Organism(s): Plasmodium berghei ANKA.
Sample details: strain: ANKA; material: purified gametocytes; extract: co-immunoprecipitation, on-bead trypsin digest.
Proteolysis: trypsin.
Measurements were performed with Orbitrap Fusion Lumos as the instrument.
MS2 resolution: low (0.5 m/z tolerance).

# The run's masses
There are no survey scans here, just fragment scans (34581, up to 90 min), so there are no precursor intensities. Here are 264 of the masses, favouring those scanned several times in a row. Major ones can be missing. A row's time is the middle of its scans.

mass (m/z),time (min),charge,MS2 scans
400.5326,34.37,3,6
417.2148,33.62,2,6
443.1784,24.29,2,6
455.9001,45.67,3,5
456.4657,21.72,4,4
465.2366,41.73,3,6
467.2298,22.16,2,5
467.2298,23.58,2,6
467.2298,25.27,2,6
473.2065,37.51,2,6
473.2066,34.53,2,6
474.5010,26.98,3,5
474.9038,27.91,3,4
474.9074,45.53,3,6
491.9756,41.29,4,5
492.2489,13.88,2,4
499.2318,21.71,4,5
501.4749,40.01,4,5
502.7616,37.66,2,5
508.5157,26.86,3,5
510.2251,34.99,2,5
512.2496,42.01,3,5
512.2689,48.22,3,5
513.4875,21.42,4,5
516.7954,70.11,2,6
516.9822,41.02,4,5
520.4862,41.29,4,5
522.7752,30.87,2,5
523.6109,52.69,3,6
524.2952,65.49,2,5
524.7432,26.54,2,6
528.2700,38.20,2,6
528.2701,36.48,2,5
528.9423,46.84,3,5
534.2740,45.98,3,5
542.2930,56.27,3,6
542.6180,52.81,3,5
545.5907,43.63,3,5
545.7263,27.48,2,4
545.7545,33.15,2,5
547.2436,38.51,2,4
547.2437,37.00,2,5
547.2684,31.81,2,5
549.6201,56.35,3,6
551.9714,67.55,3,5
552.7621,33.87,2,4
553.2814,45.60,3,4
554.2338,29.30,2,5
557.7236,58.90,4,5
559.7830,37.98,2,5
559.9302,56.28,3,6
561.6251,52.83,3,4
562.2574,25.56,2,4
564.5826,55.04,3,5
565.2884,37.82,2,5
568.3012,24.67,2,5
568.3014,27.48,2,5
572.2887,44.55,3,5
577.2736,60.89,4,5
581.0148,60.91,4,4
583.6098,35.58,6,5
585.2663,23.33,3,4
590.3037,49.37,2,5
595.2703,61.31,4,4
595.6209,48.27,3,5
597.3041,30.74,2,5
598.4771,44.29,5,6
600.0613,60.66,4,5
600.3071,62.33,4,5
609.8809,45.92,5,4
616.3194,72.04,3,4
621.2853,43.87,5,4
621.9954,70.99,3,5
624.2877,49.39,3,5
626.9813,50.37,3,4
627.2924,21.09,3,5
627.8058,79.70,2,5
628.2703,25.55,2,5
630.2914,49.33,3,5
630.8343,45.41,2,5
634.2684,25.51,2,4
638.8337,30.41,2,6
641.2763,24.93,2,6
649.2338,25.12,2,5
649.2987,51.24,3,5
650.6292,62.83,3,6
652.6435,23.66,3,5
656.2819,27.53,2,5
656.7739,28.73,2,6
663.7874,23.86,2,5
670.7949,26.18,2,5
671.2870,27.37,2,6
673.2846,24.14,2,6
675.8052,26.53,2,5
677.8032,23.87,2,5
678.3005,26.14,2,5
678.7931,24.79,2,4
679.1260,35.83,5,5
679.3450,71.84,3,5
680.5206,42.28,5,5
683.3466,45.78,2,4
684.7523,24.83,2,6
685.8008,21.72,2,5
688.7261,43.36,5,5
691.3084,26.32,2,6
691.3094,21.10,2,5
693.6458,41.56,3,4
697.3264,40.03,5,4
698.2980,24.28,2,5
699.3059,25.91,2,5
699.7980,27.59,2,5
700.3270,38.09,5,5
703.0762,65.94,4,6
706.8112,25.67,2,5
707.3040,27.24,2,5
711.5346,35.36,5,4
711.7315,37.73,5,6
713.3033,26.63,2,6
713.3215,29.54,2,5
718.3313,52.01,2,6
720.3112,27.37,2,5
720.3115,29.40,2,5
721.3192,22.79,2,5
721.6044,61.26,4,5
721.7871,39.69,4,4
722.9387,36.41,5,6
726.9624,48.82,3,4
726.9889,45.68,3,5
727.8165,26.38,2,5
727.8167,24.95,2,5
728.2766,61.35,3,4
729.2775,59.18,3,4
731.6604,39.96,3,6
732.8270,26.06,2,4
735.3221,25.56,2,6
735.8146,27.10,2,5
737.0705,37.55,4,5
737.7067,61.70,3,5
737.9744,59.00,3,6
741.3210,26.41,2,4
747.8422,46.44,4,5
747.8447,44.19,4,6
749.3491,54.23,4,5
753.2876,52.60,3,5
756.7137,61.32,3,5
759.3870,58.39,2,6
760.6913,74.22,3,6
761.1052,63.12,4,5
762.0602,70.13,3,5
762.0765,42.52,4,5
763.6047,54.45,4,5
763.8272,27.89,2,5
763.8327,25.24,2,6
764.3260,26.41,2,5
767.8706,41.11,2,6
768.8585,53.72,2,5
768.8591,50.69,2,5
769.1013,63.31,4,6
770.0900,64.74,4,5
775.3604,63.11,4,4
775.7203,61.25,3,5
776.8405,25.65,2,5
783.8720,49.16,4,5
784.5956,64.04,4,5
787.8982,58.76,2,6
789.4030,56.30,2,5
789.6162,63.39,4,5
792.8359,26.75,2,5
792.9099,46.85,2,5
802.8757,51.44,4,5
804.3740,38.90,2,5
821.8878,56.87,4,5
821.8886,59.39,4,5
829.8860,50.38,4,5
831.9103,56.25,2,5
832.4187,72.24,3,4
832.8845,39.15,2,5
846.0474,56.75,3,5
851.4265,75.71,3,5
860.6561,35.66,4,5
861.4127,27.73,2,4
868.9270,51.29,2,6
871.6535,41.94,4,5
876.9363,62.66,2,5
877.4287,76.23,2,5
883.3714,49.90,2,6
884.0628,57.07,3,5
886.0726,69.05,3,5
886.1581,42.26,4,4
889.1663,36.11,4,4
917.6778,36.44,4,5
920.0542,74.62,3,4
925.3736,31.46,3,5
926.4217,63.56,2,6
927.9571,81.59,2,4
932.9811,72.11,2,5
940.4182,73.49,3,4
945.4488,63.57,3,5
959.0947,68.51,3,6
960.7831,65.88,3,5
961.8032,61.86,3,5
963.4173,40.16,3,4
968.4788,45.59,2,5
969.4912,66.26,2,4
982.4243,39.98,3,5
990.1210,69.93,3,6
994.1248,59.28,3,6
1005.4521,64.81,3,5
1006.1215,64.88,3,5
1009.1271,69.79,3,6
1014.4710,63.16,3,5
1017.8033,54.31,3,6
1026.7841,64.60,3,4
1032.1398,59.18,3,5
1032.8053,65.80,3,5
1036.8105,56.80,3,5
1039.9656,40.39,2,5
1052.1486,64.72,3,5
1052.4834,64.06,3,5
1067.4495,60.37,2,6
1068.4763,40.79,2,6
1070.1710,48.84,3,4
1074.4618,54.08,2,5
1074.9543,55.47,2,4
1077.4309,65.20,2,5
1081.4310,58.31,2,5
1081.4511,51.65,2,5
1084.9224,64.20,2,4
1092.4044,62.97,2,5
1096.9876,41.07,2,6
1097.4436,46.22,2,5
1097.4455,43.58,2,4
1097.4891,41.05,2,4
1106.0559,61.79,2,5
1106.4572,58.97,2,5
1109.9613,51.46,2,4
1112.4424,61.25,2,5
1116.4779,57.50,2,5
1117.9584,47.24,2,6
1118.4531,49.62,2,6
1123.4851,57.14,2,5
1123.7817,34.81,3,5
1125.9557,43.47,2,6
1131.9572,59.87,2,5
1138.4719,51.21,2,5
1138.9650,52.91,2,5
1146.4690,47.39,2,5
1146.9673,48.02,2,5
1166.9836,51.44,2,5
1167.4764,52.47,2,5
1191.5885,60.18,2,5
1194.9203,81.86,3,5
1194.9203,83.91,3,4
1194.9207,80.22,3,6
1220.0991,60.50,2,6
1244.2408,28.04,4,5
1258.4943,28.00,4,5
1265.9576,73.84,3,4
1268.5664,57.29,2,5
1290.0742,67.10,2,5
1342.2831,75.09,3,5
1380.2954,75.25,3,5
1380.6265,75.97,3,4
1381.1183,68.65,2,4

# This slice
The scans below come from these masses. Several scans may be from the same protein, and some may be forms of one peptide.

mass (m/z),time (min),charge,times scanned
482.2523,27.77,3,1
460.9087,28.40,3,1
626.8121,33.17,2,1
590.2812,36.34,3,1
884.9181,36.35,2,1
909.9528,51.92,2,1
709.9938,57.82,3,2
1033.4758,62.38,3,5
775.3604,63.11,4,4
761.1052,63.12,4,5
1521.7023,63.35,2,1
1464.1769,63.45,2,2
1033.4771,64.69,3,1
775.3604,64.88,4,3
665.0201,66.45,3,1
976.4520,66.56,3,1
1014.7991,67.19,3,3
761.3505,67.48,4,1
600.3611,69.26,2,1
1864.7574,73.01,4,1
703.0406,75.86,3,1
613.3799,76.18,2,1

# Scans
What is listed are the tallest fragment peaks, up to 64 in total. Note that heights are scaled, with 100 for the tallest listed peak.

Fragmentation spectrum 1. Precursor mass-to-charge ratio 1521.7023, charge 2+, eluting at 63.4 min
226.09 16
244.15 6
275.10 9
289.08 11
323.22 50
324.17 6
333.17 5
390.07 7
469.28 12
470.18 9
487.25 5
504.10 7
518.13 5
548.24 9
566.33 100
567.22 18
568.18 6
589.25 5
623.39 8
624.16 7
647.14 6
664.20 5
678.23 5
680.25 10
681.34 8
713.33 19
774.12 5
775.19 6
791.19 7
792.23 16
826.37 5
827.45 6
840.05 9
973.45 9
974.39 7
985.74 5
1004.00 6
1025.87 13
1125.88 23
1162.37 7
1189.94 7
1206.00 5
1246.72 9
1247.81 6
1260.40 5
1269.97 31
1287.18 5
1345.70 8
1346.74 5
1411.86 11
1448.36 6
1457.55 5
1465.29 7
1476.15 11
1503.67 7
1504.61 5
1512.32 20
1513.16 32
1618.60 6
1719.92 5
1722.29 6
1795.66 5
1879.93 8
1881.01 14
First choice: NC[Carbamidomethyl]GGDC[Carbamidomethyl]KPC[Carbamidomethyl]IC[Carbamidomethyl]TGSEVSSVFIFPPKPK picked at isotope +1
How sure: 99%
Peak identities: 244.15 is y2; 469.28 is y4; 566.33 is y5; 713.33 is y6; 826.37 is y7; 973.45 is y8; 1246.72 is y11; 1345.70 is y12; 1719.92 is y16; 1879.93 is y17; 1125.88 is y20 2+; 1269.97 is y22 2+; 275.10 is b2; 504.10 is b5; 664.20 is b6; 792.23 is b7; 1162.37 is b10; 1795.66 is b16; 226.09 is y2-H2O; 548.24 is y5-H2O; 647.14 is b6-NH3; 774.12 is b7-H2O; 775.19 is b7-NH3; 1025.87 is b19-H2O 2+; 1512.32 is precursor-H2O 2+; 1513.16 is precursor-NH3 2+; 567.22 is y5 13C; 974.39 is y8 13C; 1247.81 is y11 13C; 1346.74 is y12 13C

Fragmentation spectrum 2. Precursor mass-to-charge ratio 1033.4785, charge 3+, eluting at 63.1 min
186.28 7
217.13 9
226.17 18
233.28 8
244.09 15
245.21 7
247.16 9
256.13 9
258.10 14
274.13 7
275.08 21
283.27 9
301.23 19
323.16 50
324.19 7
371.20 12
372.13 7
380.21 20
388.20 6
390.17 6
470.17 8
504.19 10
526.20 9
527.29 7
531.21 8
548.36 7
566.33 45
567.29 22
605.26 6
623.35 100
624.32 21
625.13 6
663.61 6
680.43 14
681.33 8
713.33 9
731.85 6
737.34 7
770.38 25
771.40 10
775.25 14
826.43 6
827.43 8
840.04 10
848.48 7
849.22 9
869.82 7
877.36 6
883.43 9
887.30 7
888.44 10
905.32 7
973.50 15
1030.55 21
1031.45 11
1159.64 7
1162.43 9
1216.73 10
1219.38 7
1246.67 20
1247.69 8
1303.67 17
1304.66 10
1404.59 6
First choice: NC[Carbamidomethyl]GGDC[Carbamidomethyl]KPC[Carbamidomethyl]IC[Carbamidomethyl]TGSEVSSVFIFPPK[Carbamidomethyl]PK
How sure: 15%
Close rivals: NC[Carbamidomethyl]GGDC[Carbamidomethyl]KPC[Carbamidomethyl]IC[Carbamidomethyl]TGSE[Carbamidomethyl]VSSVFIFPPKPK [10%]; NC[Carbamidomethyl]GGDC[Carbamidomethyl]K[Carbamidomethyl]PC[Carbamidomethyl]IC[Carbamidomethyl]TGSEVSSVFIFPPKPK [10%]
The fragments leave the site open.
Peak identities (top candidate): 244.09 is y2; 526.20 is y4; 623.35 is y5; 770.38 is y6; 883.43 is y7; 1030.55 is y8; 1216.73 is y10; 1303.67 is y11; 737.34 is y19 3+; 275.08 is b2; 504.19 is b5; 1162.43 is b10; 849.22 is b15 2+; 226.17 is y2-H2O; 605.26 is y5-H2O; 258.10 is b2-NH3; 775.25 is b7-NH3 or b14-H2O 2+; 624.32 is y5 13C; 771.40 is y6 13C; 1031.45 is y8 13C; 1304.66 is y11 13C

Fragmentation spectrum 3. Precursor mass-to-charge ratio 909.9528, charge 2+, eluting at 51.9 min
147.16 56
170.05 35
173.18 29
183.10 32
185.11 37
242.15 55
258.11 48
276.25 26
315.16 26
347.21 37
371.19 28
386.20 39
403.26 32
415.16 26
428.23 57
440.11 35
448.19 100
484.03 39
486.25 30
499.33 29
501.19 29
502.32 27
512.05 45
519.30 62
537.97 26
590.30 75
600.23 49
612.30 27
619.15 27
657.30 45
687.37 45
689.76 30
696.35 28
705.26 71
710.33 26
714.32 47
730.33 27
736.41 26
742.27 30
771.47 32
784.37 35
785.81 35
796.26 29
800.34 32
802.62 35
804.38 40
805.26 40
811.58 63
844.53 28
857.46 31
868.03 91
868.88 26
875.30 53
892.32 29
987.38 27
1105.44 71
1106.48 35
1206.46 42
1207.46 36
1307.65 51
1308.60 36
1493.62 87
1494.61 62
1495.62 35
First choice: unidentified

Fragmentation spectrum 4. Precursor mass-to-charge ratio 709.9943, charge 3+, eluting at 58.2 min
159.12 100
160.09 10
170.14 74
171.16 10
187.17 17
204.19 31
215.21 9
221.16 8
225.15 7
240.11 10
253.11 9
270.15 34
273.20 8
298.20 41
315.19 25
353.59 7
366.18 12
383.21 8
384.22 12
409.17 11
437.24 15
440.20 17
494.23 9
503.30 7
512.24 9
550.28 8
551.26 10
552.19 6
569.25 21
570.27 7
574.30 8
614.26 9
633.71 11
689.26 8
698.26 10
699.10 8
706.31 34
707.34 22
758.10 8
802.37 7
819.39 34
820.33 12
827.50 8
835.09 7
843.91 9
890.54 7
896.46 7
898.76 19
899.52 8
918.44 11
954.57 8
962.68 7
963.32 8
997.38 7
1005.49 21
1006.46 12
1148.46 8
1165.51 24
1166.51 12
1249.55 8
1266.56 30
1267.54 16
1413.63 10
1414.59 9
First choice: WQQGNTFTC[Carbamidomethyl]SVLHEGLHN
How sure: 99%
Peak identities: 270.15 is y2; 383.21 is y3; 440.20 is y4; 569.25 is y5; 706.31 is y6; 353.59 is y6 2+; 819.39 is y7; 918.44 is y8; 1005.49 is y9; 503.30 is y9 2+; 1165.51 is y10; 1266.56 is y11; 633.71 is y11 2+; 1413.63 is y12; 758.10 is y13 2+; 315.19 is b2; 614.26 is b5; 963.32 is b8; 253.11 is y2-NH3; 366.18 is y3-NH3; 551.26 is y5-H2O; 689.26 is y6-NH3; 802.37 is y7-NH3; 494.23 is y9-H2O 2+; 1148.46 is y10-NH3; 574.30 is y10-H2O 2+; 1249.55 is y11-NH3; 298.20 is b2-NH3; 698.26 is b6-NH3 or y12-H2O 2+; 159.12 is imm. W; 570.27 is y5 13C; 820.33 is y7 13C; 1006.46 is y9 13C; 1166.51 is y10 13C; 1267.54 is y11 13C; 1414.59 is y12 13C

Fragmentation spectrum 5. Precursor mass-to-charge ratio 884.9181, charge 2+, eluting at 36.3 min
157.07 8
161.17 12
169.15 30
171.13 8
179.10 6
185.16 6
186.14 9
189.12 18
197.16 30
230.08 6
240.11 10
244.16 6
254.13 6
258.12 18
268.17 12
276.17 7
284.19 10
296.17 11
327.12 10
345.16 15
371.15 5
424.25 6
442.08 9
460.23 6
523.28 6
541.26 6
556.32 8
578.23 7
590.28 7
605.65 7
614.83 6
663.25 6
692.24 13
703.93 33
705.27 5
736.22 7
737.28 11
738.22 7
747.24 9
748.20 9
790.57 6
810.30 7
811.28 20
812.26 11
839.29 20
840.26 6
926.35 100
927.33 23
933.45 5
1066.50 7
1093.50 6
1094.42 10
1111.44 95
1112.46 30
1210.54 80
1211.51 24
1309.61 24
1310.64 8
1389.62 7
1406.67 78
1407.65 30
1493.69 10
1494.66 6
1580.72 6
First choice: TSSSPVVK[Carbamidomethyl]SFNRNEC[Carbamidomethyl]
How sure: 90%
Peak identities: 179.10 is y1; 578.23 is y4; 692.24 is y5; 839.29 is y6; 926.35 is y7; 1111.44 is y8; 556.32 is y8 2+; 1210.54 is y9; 1309.61 is y10; 1406.67 is y11; 703.93 is y11 2+; 1493.69 is y12; 747.24 is y12 2+; 1580.72 is y13; 189.12 is b2; 276.17 is b3; 460.23 is b5; 1093.50 is y8-H2O; 1094.42 is y8-NH3; 1389.62 is y11-NH3; 171.13 is b2-H2O; 258.12 is b3-H2O; 345.16 is b4-H2O; 442.08 is b5-H2O; 541.26 is b6-H2O; 161.17 is a2; 840.26 is y6 13C; 927.33 is y7 13C; 1112.46 is y8 13C; 1211.51 is y9 13C; 1310.64 is y10 13C; 1407.65 is y11 13C; 1494.66 is y12 13C

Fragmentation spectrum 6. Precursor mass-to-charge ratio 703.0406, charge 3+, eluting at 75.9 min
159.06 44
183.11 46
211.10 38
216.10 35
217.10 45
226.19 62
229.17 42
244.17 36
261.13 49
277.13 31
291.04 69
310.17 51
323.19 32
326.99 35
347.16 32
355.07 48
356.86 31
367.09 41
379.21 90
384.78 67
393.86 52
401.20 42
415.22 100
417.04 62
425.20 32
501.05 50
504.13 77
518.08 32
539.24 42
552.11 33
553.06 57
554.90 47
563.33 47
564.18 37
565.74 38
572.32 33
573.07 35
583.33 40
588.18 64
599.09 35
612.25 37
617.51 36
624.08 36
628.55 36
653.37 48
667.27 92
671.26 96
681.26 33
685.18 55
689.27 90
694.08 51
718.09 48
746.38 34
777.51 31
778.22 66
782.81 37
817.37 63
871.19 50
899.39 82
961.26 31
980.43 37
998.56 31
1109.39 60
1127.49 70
First choice: HSLSYTPIVEYLSLSGVNK
How sure: 99%
Peak identities: 261.13 is y2; 417.04 is y4; 504.13 is y5; 817.37 is y8; 980.43 is y9; 425.20 is b4; 588.18 is b5; 689.27 is b6; 899.39 is b8; 1127.49 is b10; 310.17 is a3

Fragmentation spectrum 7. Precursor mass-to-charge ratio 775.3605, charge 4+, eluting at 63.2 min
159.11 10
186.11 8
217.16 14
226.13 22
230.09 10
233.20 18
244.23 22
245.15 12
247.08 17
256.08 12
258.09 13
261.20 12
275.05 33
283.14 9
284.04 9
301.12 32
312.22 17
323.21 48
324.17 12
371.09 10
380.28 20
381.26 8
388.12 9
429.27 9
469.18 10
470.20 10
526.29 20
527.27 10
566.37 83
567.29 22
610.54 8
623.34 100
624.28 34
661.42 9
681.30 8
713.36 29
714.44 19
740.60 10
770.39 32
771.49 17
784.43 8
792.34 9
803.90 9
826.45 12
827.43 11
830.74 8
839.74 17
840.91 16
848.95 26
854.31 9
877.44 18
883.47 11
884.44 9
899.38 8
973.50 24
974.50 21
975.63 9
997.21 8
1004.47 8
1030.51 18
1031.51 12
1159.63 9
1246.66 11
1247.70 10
First choice: not identified

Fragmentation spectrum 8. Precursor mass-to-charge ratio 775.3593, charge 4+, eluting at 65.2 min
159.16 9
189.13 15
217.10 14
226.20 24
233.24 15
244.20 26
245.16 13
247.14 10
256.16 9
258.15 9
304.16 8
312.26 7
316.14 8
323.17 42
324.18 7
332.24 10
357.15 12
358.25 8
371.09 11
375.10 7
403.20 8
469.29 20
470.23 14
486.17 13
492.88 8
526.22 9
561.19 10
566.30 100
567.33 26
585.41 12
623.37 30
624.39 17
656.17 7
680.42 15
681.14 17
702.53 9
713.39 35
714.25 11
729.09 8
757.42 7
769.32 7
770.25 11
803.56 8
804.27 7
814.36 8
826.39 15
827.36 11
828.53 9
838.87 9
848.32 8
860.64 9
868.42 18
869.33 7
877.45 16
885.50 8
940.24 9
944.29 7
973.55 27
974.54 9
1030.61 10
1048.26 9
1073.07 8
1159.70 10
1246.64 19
First choice: [Carbamidomethyl]-NC[Carbamidomethyl]GGDC[Carbamidomethyl]KPC[Carbamidomethyl]IC[Carbamidomethyl]TGSEVSSVFIFPPKPK
How sure: 40%
Close rivals: NC[Carbamidomethyl]GGD[Carbamidomethyl]C[Carbamidomethyl]KPC[Carbamidomethyl]IC[Carbamidomethyl]TGSEVSSVFIFPPKPK [25%]
The fragments leave the site open.
Peak identities (top candidate): 244.20 is y2; 469.29 is y4; 566.30 is y5; 713.39 is y6; 357.15 is y6 2+; 826.39 is y7; 973.55 is y8; 1159.70 is y10; 1246.64 is y11; 860.64 is y16 2+; 561.19 is b5; 769.32 is b13 2+; 877.45 is b15 2+; 371.09 is b3-H2O; 868.42 is b15-H2O 2+; 304.16 is a2; 567.33 is y5 13C; 714.25 is y6 13C; 974.54 is y8 13C

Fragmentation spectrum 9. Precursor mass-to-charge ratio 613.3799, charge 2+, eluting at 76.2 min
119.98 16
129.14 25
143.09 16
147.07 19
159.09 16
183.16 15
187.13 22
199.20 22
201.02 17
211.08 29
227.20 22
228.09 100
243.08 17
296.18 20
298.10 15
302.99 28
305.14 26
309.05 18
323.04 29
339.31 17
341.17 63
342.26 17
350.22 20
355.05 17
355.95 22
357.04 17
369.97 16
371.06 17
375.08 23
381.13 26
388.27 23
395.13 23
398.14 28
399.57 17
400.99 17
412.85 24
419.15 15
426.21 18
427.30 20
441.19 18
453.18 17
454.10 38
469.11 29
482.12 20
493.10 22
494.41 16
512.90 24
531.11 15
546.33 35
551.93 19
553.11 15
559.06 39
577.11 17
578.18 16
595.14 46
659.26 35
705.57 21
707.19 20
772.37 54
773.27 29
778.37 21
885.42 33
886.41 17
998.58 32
First choice: INLLIIGNIDK
How sure: 99%
Peak identities: 147.07 is y1; 375.08 is y3; 546.33 is y5; 659.26 is y6; 772.37 is y7; 885.42 is y8; 998.58 is y9; 228.09 is b2; 341.17 is b3; 454.10 is b4; 211.08 is b2-NH3; 323.04 is b3-H2O; 426.21 is a4; 773.27 is y7 13C; 886.41 is y8 13C

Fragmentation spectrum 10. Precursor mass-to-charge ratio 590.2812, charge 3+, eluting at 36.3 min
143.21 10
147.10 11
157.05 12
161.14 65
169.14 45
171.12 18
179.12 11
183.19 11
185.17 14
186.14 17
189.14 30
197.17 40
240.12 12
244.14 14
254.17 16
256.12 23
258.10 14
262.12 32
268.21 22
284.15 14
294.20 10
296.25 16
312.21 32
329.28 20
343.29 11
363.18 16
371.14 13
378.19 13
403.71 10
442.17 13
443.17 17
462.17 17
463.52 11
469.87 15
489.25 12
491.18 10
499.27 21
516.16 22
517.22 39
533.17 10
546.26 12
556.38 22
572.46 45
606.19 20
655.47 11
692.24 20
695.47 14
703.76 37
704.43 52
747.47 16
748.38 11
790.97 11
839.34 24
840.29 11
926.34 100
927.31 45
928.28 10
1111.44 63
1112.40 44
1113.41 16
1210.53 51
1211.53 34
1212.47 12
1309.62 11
The same neutral mass as scan 5, at another charge and at about the same time. The peaks in common include that scan's y6, y7, y8, y8 2+, y9, y10, y11 2+ and y12 2+.
First choice: TSSSPVVK[Carbamidomethyl]SFNRNEC[Carbamidomethyl]
How sure: 90%
Peak identities: 179.12 is y1; 692.24 is y5; 839.34 is y6; 926.34 is y7; 1111.44 is y8; 556.38 is y8 2+; 371.14 is y8 3+; 1210.53 is y9; 606.19 is y9 2+; 1309.62 is y10; 655.47 is y10 2+; 703.76 is y11 2+; 469.87 is y11 3+; 747.47 is y12 2+; 790.97 is y13 2+; 189.14 is b2; 363.18 is b4; 171.12 is b2-H2O; 258.10 is b3-H2O; 442.17 is b5-H2O; 161.14 is a2; 463.52 is y7 2+ or y11-H2O 3+; 840.29 is y6 13C; 927.31 is y7 13C; 1112.40 is y8 13C; 1211.53 is y9 13C

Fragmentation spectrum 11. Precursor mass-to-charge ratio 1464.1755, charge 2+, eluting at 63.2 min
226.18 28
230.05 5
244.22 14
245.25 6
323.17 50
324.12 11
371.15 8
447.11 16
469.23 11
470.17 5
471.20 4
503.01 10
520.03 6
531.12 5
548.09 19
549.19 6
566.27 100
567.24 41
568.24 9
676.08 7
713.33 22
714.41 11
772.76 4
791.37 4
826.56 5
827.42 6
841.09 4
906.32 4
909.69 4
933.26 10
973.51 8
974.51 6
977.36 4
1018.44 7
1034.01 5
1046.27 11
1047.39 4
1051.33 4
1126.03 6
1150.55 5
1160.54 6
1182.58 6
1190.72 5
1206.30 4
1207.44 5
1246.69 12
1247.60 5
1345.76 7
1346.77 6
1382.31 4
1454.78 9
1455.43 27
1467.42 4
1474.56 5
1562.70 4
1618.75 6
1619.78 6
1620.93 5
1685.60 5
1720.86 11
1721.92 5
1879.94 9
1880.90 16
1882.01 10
First choice: C[Carbamidomethyl]GGDC[Carbamidomethyl]KPC[Carbamidomethyl]IC[Carbamidomethyl]TGSEVSSVFIFPPKPK
How sure: 90%
Peak identities: 244.22 is y2; 469.23 is y4; 566.27 is y5; 713.33 is y6; 826.56 is y7; 973.51 is y8; 1246.69 is y11; 1345.76 is y12; 1618.75 is y15; 1879.94 is y17; 1051.33 is b19 2+; 226.18 is y2-H2O; 1455.43 is precursor-H2O 2+; 567.24 is y5 13C; 714.41 is y6 13C; 974.51 is y8 13C; 1247.60 is y11 13C; 1346.77 is y12 13C; 1619.78 is y15 13C

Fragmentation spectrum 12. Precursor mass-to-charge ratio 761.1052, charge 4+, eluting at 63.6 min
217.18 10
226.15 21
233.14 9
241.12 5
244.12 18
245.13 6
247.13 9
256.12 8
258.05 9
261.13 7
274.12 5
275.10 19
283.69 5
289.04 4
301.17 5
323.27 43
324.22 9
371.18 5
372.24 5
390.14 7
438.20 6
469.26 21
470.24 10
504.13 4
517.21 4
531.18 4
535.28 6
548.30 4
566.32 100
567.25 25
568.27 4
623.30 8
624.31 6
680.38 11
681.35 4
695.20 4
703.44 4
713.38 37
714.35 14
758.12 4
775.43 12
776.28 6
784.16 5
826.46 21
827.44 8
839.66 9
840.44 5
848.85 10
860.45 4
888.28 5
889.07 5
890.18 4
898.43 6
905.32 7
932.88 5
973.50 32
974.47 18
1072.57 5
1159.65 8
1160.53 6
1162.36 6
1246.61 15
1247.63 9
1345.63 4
Compared with scan 11, the neutral mass is about 114.06 Da heavier. The peaks in common include that scan's y2, y4, y5, y6, y7, y8, y11 and y12.
First choice: NC[Carbamidomethyl]GGDC[Carbamidomethyl]KPC[Carbamidomethyl]IC[Carbamidomethyl]TGSEVSSVFIFPPKPK
How sure: 99%
Peak identities: 244.12 is y2; 469.26 is y4; 566.32 is y5; 283.69 is y5 2+; 713.38 is y6; 826.46 is y7; 973.50 is y8; 1072.57 is y9; 1159.65 is y10; 1246.61 is y11; 1345.63 is y12; 860.45 is y16 2+; 275.10 is b2; 504.13 is b5; 1162.36 is b10; 784.16 is b14 2+; 848.85 is b15 2+; 226.15 is y2-H2O; 548.30 is y5-H2O; 258.05 is b2-NH3; 775.43 is b14-H2O 2+; 839.66 is b15-H2O 2+; 932.88 is b17-H2O 2+; 247.13 is a2; 567.25 is y5 13C; 714.35 is y6 13C; 827.44 is y7 13C; 974.47 is y8 13C; 1160.53 is y10 13C; 1247.63 is y11 13C

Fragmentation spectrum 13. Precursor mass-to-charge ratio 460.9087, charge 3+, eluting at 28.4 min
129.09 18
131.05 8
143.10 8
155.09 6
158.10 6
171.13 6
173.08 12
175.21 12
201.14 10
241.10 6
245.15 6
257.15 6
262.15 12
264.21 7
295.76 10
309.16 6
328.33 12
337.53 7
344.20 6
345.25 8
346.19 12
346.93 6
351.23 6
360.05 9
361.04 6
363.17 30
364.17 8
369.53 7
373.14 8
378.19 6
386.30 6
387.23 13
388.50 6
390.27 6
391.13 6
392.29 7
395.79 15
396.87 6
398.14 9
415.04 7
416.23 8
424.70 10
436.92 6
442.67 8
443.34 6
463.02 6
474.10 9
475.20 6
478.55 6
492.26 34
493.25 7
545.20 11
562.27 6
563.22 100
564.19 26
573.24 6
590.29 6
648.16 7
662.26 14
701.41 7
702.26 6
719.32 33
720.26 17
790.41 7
First choice: KKFDEAVAETSR
How sure: 99%
Peak identities: 175.21 is y1; 262.15 is y2; 363.17 is y3; 492.26 is y4; 563.22 is y5; 662.26 is y6; 257.15 is b2; 129.09 is b2 2+; 719.32 is b6; 360.05 is b6 2+; 158.10 is y1-NH3; 245.15 is y2-NH3; 346.19 is y3-NH3; 545.20 is y5-H2O; 387.23 is b3-NH3; 364.17 is y3 13C; 493.25 is y4 13C; 564.19 is y5 13C; 720.26 is b6 13C

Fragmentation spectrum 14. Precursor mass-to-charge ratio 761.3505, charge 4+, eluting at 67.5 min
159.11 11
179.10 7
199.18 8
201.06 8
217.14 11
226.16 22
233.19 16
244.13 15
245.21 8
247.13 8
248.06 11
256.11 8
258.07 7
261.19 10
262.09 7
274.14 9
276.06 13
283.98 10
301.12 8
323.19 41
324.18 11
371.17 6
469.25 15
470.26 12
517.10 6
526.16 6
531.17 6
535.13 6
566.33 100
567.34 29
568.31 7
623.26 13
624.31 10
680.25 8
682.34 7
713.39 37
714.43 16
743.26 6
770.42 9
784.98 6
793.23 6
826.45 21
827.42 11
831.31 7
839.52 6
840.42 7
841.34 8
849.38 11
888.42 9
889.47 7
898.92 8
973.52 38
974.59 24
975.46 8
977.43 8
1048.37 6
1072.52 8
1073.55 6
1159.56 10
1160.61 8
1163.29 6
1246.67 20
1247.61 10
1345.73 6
Relative to scan 12, the neutral mass is about 0.98 Da heavier. Shared peaks include scan 12's y5, y6, y7, y8, y9, y10, y11 and y12.
First choice: N[Deamidated]C[Carbamidomethyl]GGDC[Carbamidomethyl]KPC[Carbamidomethyl]IC[Carbamidomethyl]TGSEVSSVFIFPPKPK
How sure: 98%
Peak identities: 244.13 is y2; 469.25 is y4; 566.33 is y5; 713.39 is y6; 826.45 is y7; 973.52 is y8; 1072.52 is y9; 1159.56 is y10; 1246.67 is y11; 1345.73 is y12; 276.06 is b2; 793.23 is b7; 1163.29 is b10; 784.98 is b14 2+; 849.38 is b15 2+; 898.92 is b16 2+; 226.16 is y2-H2O; 258.07 is b2-H2O; 248.06 is a2; 567.34 is y5 13C; 714.43 is y6 13C; 827.42 is y7 13C; 974.59 is y8 13C; 1073.55 is y9 13C; 1160.61 is y10 13C; 1247.61 is y11 13C

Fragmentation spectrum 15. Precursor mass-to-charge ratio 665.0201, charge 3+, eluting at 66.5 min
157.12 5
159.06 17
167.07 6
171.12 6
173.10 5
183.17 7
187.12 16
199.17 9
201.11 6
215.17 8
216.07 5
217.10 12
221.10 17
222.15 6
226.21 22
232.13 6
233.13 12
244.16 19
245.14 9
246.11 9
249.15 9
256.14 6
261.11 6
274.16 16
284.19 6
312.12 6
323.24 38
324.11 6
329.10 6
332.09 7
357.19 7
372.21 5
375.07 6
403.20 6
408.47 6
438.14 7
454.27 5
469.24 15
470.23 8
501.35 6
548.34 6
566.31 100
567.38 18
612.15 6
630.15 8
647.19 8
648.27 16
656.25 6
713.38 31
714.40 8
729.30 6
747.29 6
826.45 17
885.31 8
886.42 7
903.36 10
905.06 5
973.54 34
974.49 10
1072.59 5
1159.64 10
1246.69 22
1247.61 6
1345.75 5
Against scan 11, this peptide measures about 934.30 Da lighter. The peaks in common include scan 11's y2, y4, y5, y6, y7, y8, y11 and y12.
First choice: IC[Carbamidomethyl]TGSEVSSVFIFPPKPK
How sure: 99%
Peak identities: 244.16 is y2; 372.21 is y3; 187.12 is y3 2+; 469.24 is y4; 566.31 is y5; 713.38 is y6; 826.45 is y7; 973.54 is y8; 1072.59 is y9; 1159.64 is y10; 1246.69 is y11; 1345.75 is y12; 274.16 is b2; 375.07 is b3; 648.27 is b6; 747.29 is b7; 548.34 is y5-H2O; 256.14 is b2-H2O; 630.15 is b6-H2O; 903.36 is b9-H2O; 226.21 is y2-H2O or y4-H2O 2+; 567.38 is y5 13C; 974.49 is y8 13C; 1247.61 is y11 13C

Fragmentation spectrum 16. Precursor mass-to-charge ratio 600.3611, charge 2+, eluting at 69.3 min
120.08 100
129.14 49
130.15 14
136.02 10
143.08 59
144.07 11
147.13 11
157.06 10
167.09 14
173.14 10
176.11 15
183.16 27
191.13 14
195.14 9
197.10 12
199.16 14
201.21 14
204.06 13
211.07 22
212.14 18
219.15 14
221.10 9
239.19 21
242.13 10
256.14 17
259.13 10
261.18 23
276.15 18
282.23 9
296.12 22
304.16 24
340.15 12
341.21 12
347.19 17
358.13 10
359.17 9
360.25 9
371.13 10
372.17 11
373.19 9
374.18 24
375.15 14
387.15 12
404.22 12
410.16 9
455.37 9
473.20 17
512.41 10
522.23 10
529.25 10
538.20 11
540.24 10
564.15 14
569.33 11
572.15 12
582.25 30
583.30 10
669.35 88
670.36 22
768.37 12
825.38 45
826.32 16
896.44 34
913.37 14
First choice: GVFAGVPVVIGGK
How sure: 99%
Peak identities: 147.13 is y1; 204.06 is y2; 261.18 is y3; 374.18 is y4; 473.20 is y5; 669.35 is y7; 768.37 is y8; 825.38 is y9; 896.44 is y10; 522.23 is y11 2+; 157.06 is b2; 304.16 is b3; 375.15 is b4; 276.15 is a3; 347.19 is a4; 129.14 is a2 or y1-H2O; 120.08 is imm. F; 670.36 is y7 13C

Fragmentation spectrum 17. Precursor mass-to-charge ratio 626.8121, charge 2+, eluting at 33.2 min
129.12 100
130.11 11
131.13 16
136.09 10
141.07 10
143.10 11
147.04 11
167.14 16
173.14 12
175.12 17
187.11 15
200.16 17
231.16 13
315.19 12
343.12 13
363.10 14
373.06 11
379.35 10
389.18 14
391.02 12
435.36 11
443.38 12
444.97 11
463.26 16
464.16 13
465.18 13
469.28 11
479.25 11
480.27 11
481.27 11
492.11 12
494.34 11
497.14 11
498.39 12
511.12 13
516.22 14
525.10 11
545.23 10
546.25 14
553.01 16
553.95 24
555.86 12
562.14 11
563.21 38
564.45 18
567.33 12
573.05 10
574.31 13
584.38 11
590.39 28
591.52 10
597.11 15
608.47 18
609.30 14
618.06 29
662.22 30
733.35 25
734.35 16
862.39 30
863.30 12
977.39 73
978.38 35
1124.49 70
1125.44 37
Against scan 13, this peptide measures about 128.09 Da lighter. The peaks in common include scan 13's y1, y4, y5 and y6.
First choice: KFDEAVAETSR
How sure: 99%
Peak identities: 175.12 is y1; 492.11 is y4; 563.21 is y5; 662.22 is y6; 733.35 is y7; 862.39 is y8; 977.39 is y9; 1124.49 is y10; 391.02 is b3; 545.23 is y5-H2O; 546.25 is y5-NH3; 373.06 is b3-H2O; 574.31 is b5-NH3; 363.10 is y3 or a3; 618.06 is precursor-H2O 2+; 863.30 is y8 13C; 978.38 is y9 13C; 1125.44 is y10 13C

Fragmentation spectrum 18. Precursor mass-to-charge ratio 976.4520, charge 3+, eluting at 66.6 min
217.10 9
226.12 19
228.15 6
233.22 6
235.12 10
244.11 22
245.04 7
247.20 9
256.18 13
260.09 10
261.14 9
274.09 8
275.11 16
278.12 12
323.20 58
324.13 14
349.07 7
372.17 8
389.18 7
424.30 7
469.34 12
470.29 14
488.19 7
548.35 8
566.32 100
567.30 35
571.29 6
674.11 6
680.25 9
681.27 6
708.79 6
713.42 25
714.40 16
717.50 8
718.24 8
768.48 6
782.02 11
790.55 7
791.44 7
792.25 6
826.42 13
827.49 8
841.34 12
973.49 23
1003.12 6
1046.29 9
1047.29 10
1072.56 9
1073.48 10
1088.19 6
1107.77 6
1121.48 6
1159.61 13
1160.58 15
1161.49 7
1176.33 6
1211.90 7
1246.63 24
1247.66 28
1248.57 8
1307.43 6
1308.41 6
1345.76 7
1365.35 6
Same neutral mass as scan 11, at another charge, but 3 min later. The peaks in common include scan 11's y2, y4, y5, y6, y7, y8, y11 and y12.
First choice: C[Carbamidomethyl]GGDC[Carbamidomethyl]KPC[Carbamidomethyl]IC[Carbamidomethyl]TGSEVSSVFIFPPKPK
How sure: 90%
Peak identities: 244.11 is y2; 372.17 is y3; 469.34 is y4; 235.12 is y4 2+; 566.32 is y5; 713.42 is y6; 826.42 is y7; 973.49 is y8; 1072.56 is y9; 1159.61 is y10; 1246.63 is y11; 1345.76 is y12; 275.11 is b3; 841.34 is b15 2+; 226.12 is y2-H2O; 548.35 is y5-H2O; 567.30 is y5 13C; 827.49 is y7 13C

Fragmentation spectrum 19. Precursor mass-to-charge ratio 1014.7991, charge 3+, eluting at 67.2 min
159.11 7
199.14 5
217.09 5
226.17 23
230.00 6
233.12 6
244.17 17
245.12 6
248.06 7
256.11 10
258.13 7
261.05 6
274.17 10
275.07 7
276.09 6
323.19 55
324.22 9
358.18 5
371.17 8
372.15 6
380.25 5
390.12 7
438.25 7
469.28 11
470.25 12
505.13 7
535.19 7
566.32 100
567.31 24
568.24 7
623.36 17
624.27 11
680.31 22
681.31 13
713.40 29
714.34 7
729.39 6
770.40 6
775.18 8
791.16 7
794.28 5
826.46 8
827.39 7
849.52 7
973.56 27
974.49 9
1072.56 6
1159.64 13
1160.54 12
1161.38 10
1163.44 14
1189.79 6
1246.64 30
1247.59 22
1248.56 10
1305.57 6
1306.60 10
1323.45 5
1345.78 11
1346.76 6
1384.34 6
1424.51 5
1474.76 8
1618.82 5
Same neutral mass as scan 14, in a different charge state and at about the same time. The peaks in common include that scan's y5, y6, y7, y8, y9, y10, y11 and y12.
First choice: N[Deamidated]C[Carbamidomethyl]GGDC[Carbamidomethyl]KPC[Carbamidomethyl]IC[Carbamidomethyl]TGSEVSSVFIFPPKPK
How sure: 90%
Peak identities: 244.17 is y2; 469.28 is y4; 566.32 is y5; 713.40 is y6; 826.46 is y7; 973.56 is y8; 1072.56 is y9; 1159.64 is y10; 1246.64 is y11; 1345.78 is y12; 1474.76 is y13; 1618.82 is y15; 1189.79 is y21 2+; 1384.34 is y25 2+; 390.12 is b4; 505.13 is b5; 1163.44 is b10; 1323.45 is b11; 1424.51 is b12; 849.52 is b15 2+; 226.17 is y2-H2O; 775.18 is b7-H2O; 248.06 is a2; 567.31 is y5 13C; 714.34 is y6 13C; 974.49 is y8 13C; 1160.54 is y10 13C; 1247.59 is y11 13C

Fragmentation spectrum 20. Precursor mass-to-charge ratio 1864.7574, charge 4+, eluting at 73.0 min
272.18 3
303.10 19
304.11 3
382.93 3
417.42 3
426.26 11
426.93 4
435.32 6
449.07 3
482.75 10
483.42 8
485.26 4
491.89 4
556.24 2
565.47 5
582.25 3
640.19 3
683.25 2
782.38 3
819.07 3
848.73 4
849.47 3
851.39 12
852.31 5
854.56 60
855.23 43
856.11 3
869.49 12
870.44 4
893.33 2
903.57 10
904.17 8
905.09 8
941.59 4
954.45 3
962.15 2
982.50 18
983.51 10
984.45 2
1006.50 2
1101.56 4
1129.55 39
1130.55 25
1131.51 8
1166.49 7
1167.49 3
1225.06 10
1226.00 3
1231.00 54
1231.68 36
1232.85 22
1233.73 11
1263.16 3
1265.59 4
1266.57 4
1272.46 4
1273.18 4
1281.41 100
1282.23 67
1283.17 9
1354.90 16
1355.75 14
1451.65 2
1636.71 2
First choice: not identified

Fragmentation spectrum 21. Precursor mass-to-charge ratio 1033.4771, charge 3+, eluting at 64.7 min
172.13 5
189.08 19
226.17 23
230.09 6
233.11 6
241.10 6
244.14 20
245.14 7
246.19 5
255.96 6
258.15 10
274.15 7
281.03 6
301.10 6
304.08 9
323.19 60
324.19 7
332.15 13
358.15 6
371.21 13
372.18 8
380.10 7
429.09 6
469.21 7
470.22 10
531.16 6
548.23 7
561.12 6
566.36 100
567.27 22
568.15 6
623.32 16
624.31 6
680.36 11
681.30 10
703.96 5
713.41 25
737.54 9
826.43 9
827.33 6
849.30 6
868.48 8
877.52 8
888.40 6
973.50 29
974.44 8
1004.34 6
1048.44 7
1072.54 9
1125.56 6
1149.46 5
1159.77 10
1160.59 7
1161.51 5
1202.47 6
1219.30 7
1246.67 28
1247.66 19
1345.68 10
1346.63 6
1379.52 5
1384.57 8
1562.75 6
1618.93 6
Relative to scan 12, this peptide measures about 57.02 Da heavier. Recurring here: that scan's y5, y6, y7, y8, y9, y10, y11 and y12. Moved by the same mass, divided by the ion's charge: that scan's b2 to 332.15, b5 to 561.12, b10 to 1219.30, b15 2+ to 877.52.
First choice: [Carbamidomethyl]-NC[Carbamidomethyl]GGDC[Carbamidomethyl]KPC[Carbamidomethyl]IC[Carbamidomethyl]TGSEVSSVFIFPPKPK
How sure: 75%
Close rivals: NC[Carbamidomethyl]GGD[Carbamidomethyl]C[Carbamidomethyl]KPC[Carbamidomethyl]IC[Carbamidomethyl]TGSEVSSVFIFPPKPK [5%]
The fragments leave the site open.
Peak identities (top candidate): 244.14 is y2; 469.21 is y4; 566.36 is y5; 713.41 is y6; 826.43 is y7; 973.50 is y8; 1072.54 is y9; 1159.77 is y10; 1246.67 is y11; 1345.68 is y12; 1618.93 is y15; 1125.56 is y20 2+; 1384.57 is y25 2+; 172.13 is b1; 332.15 is b2; 561.12 is b5; 849.30 is b7; 1219.30 is b10; 1379.52 is b11; 877.52 is b15 2+; 226.17 is y2-H2O; 548.23 is y5-H2O; 371.21 is b3-H2O; 429.09 is b4-NH3; 1202.47 is b10-NH3; 868.48 is b15-H2O 2+; 304.08 is a2; 567.27 is y5 13C; 827.33 is y7 13C; 974.44 is y8 13C; 1160.59 is y10 13C; 1247.66 is y11 13C; 1346.63 is y12 13C

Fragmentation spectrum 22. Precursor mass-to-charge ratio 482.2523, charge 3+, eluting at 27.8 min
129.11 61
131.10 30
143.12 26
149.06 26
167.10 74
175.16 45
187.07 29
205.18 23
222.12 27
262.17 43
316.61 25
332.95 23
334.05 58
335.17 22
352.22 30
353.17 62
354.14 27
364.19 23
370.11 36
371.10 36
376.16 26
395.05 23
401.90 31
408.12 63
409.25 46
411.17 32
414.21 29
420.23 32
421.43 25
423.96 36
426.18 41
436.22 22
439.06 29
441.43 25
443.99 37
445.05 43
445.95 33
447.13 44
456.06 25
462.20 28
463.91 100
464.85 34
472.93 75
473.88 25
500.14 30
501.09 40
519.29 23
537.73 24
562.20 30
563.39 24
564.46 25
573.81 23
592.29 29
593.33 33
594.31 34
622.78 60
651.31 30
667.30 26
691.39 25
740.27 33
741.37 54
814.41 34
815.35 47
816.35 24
First choice: none found

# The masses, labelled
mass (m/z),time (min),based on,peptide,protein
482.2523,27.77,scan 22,unlabelled,-
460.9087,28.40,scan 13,KKFDEAVAETSR,LDH
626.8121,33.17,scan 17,KFDEAVAETSR,LDH
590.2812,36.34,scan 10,TSSSPVVK[Carbamidomethyl]SFNRNEC[Carbamidomethyl],-
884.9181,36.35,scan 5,TSSSPVVK[Carbamidomethyl]SFNRNEC[Carbamidomethyl],-
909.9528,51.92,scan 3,unlabelled,-
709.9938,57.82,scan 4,WQQGNTFTC[Carbamidomethyl]SVLHEGLHN,-
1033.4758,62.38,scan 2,NC[Carbamidomethyl]GGDC[Carbamidomethyl]KPC[Carbamidomethyl]IC[Carbamidomethyl]TGSEVSSVFIFPPK[Carbamidomethyl]PK (only a guess),-
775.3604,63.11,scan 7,unlabelled,-
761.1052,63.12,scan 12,NC[Carbamidomethyl]GGDC[Carbamidomethyl]KPC[Carbamidomethyl]IC[Carbamidomethyl]TGSEVSSVFIFPPKPK,-
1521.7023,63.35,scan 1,NC[Carbamidomethyl]GGDC[Carbamidomethyl]KPC[Carbamidomethyl]IC[Carbamidomethyl]TGSEVSSVFIFPPKPK picked at isotope +1,-
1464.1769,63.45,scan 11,C[Carbamidomethyl]GGDC[Carbamidomethyl]KPC[Carbamidomethyl]IC[Carbamidomethyl]TGSEVSSVFIFPPKPK,-
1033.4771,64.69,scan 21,[Carbamidomethyl]-NC[Carbamidomethyl]GGDC[Carbamidomethyl]KPC[Carbamidomethyl]IC[Carbamidomethyl]TGSEVSSVFIFPPKPK (site uncertain),-
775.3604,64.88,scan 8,[Carbamidomethyl]-NC[Carbamidomethyl]GGDC[Carbamidomethyl]KPC[Carbamidomethyl]IC[Carbamidomethyl]TGSEVSSVFIFPPKPK (only a guess),-
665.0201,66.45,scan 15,IC[Carbamidomethyl]TGSEVSSVFIFPPKPK,-
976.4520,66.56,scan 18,C[Carbamidomethyl]GGDC[Carbamidomethyl]KPC[Carbamidomethyl]IC[Carbamidomethyl]TGSEVSSVFIFPPKPK,-
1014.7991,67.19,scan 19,N[Deamidated]C[Carbamidomethyl]GGDC[Carbamidomethyl]KPC[Carbamidomethyl]IC[Carbamidomethyl]TGSEVSSVFIFPPKPK,-
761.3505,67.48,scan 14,N[Deamidated]C[Carbamidomethyl]GGDC[Carbamidomethyl]KPC[Carbamidomethyl]IC[Carbamidomethyl]TGSEVSSVFIFPPKPK,-
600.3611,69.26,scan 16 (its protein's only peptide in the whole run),GVFAGVPVVIGGK,L-lactate dehydrogenase (A0A509AR16) (rests on one peptide)
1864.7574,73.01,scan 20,unlabelled,-
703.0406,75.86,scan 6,HSLSYTPIVEYLSLSGVNK,"Myosin E, putative (A0A509AAZ3)"
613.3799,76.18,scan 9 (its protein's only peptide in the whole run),INLLIIGNIDK,"Amino acid transporter, putative (A0A509AKP9) (rests on one peptide)"

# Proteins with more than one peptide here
- Scans 13 and 17: 2 peptides of L-lactate dehydrogenase (LDH, Q7SI97). These scans cover residues 300-311 of its 316 residues.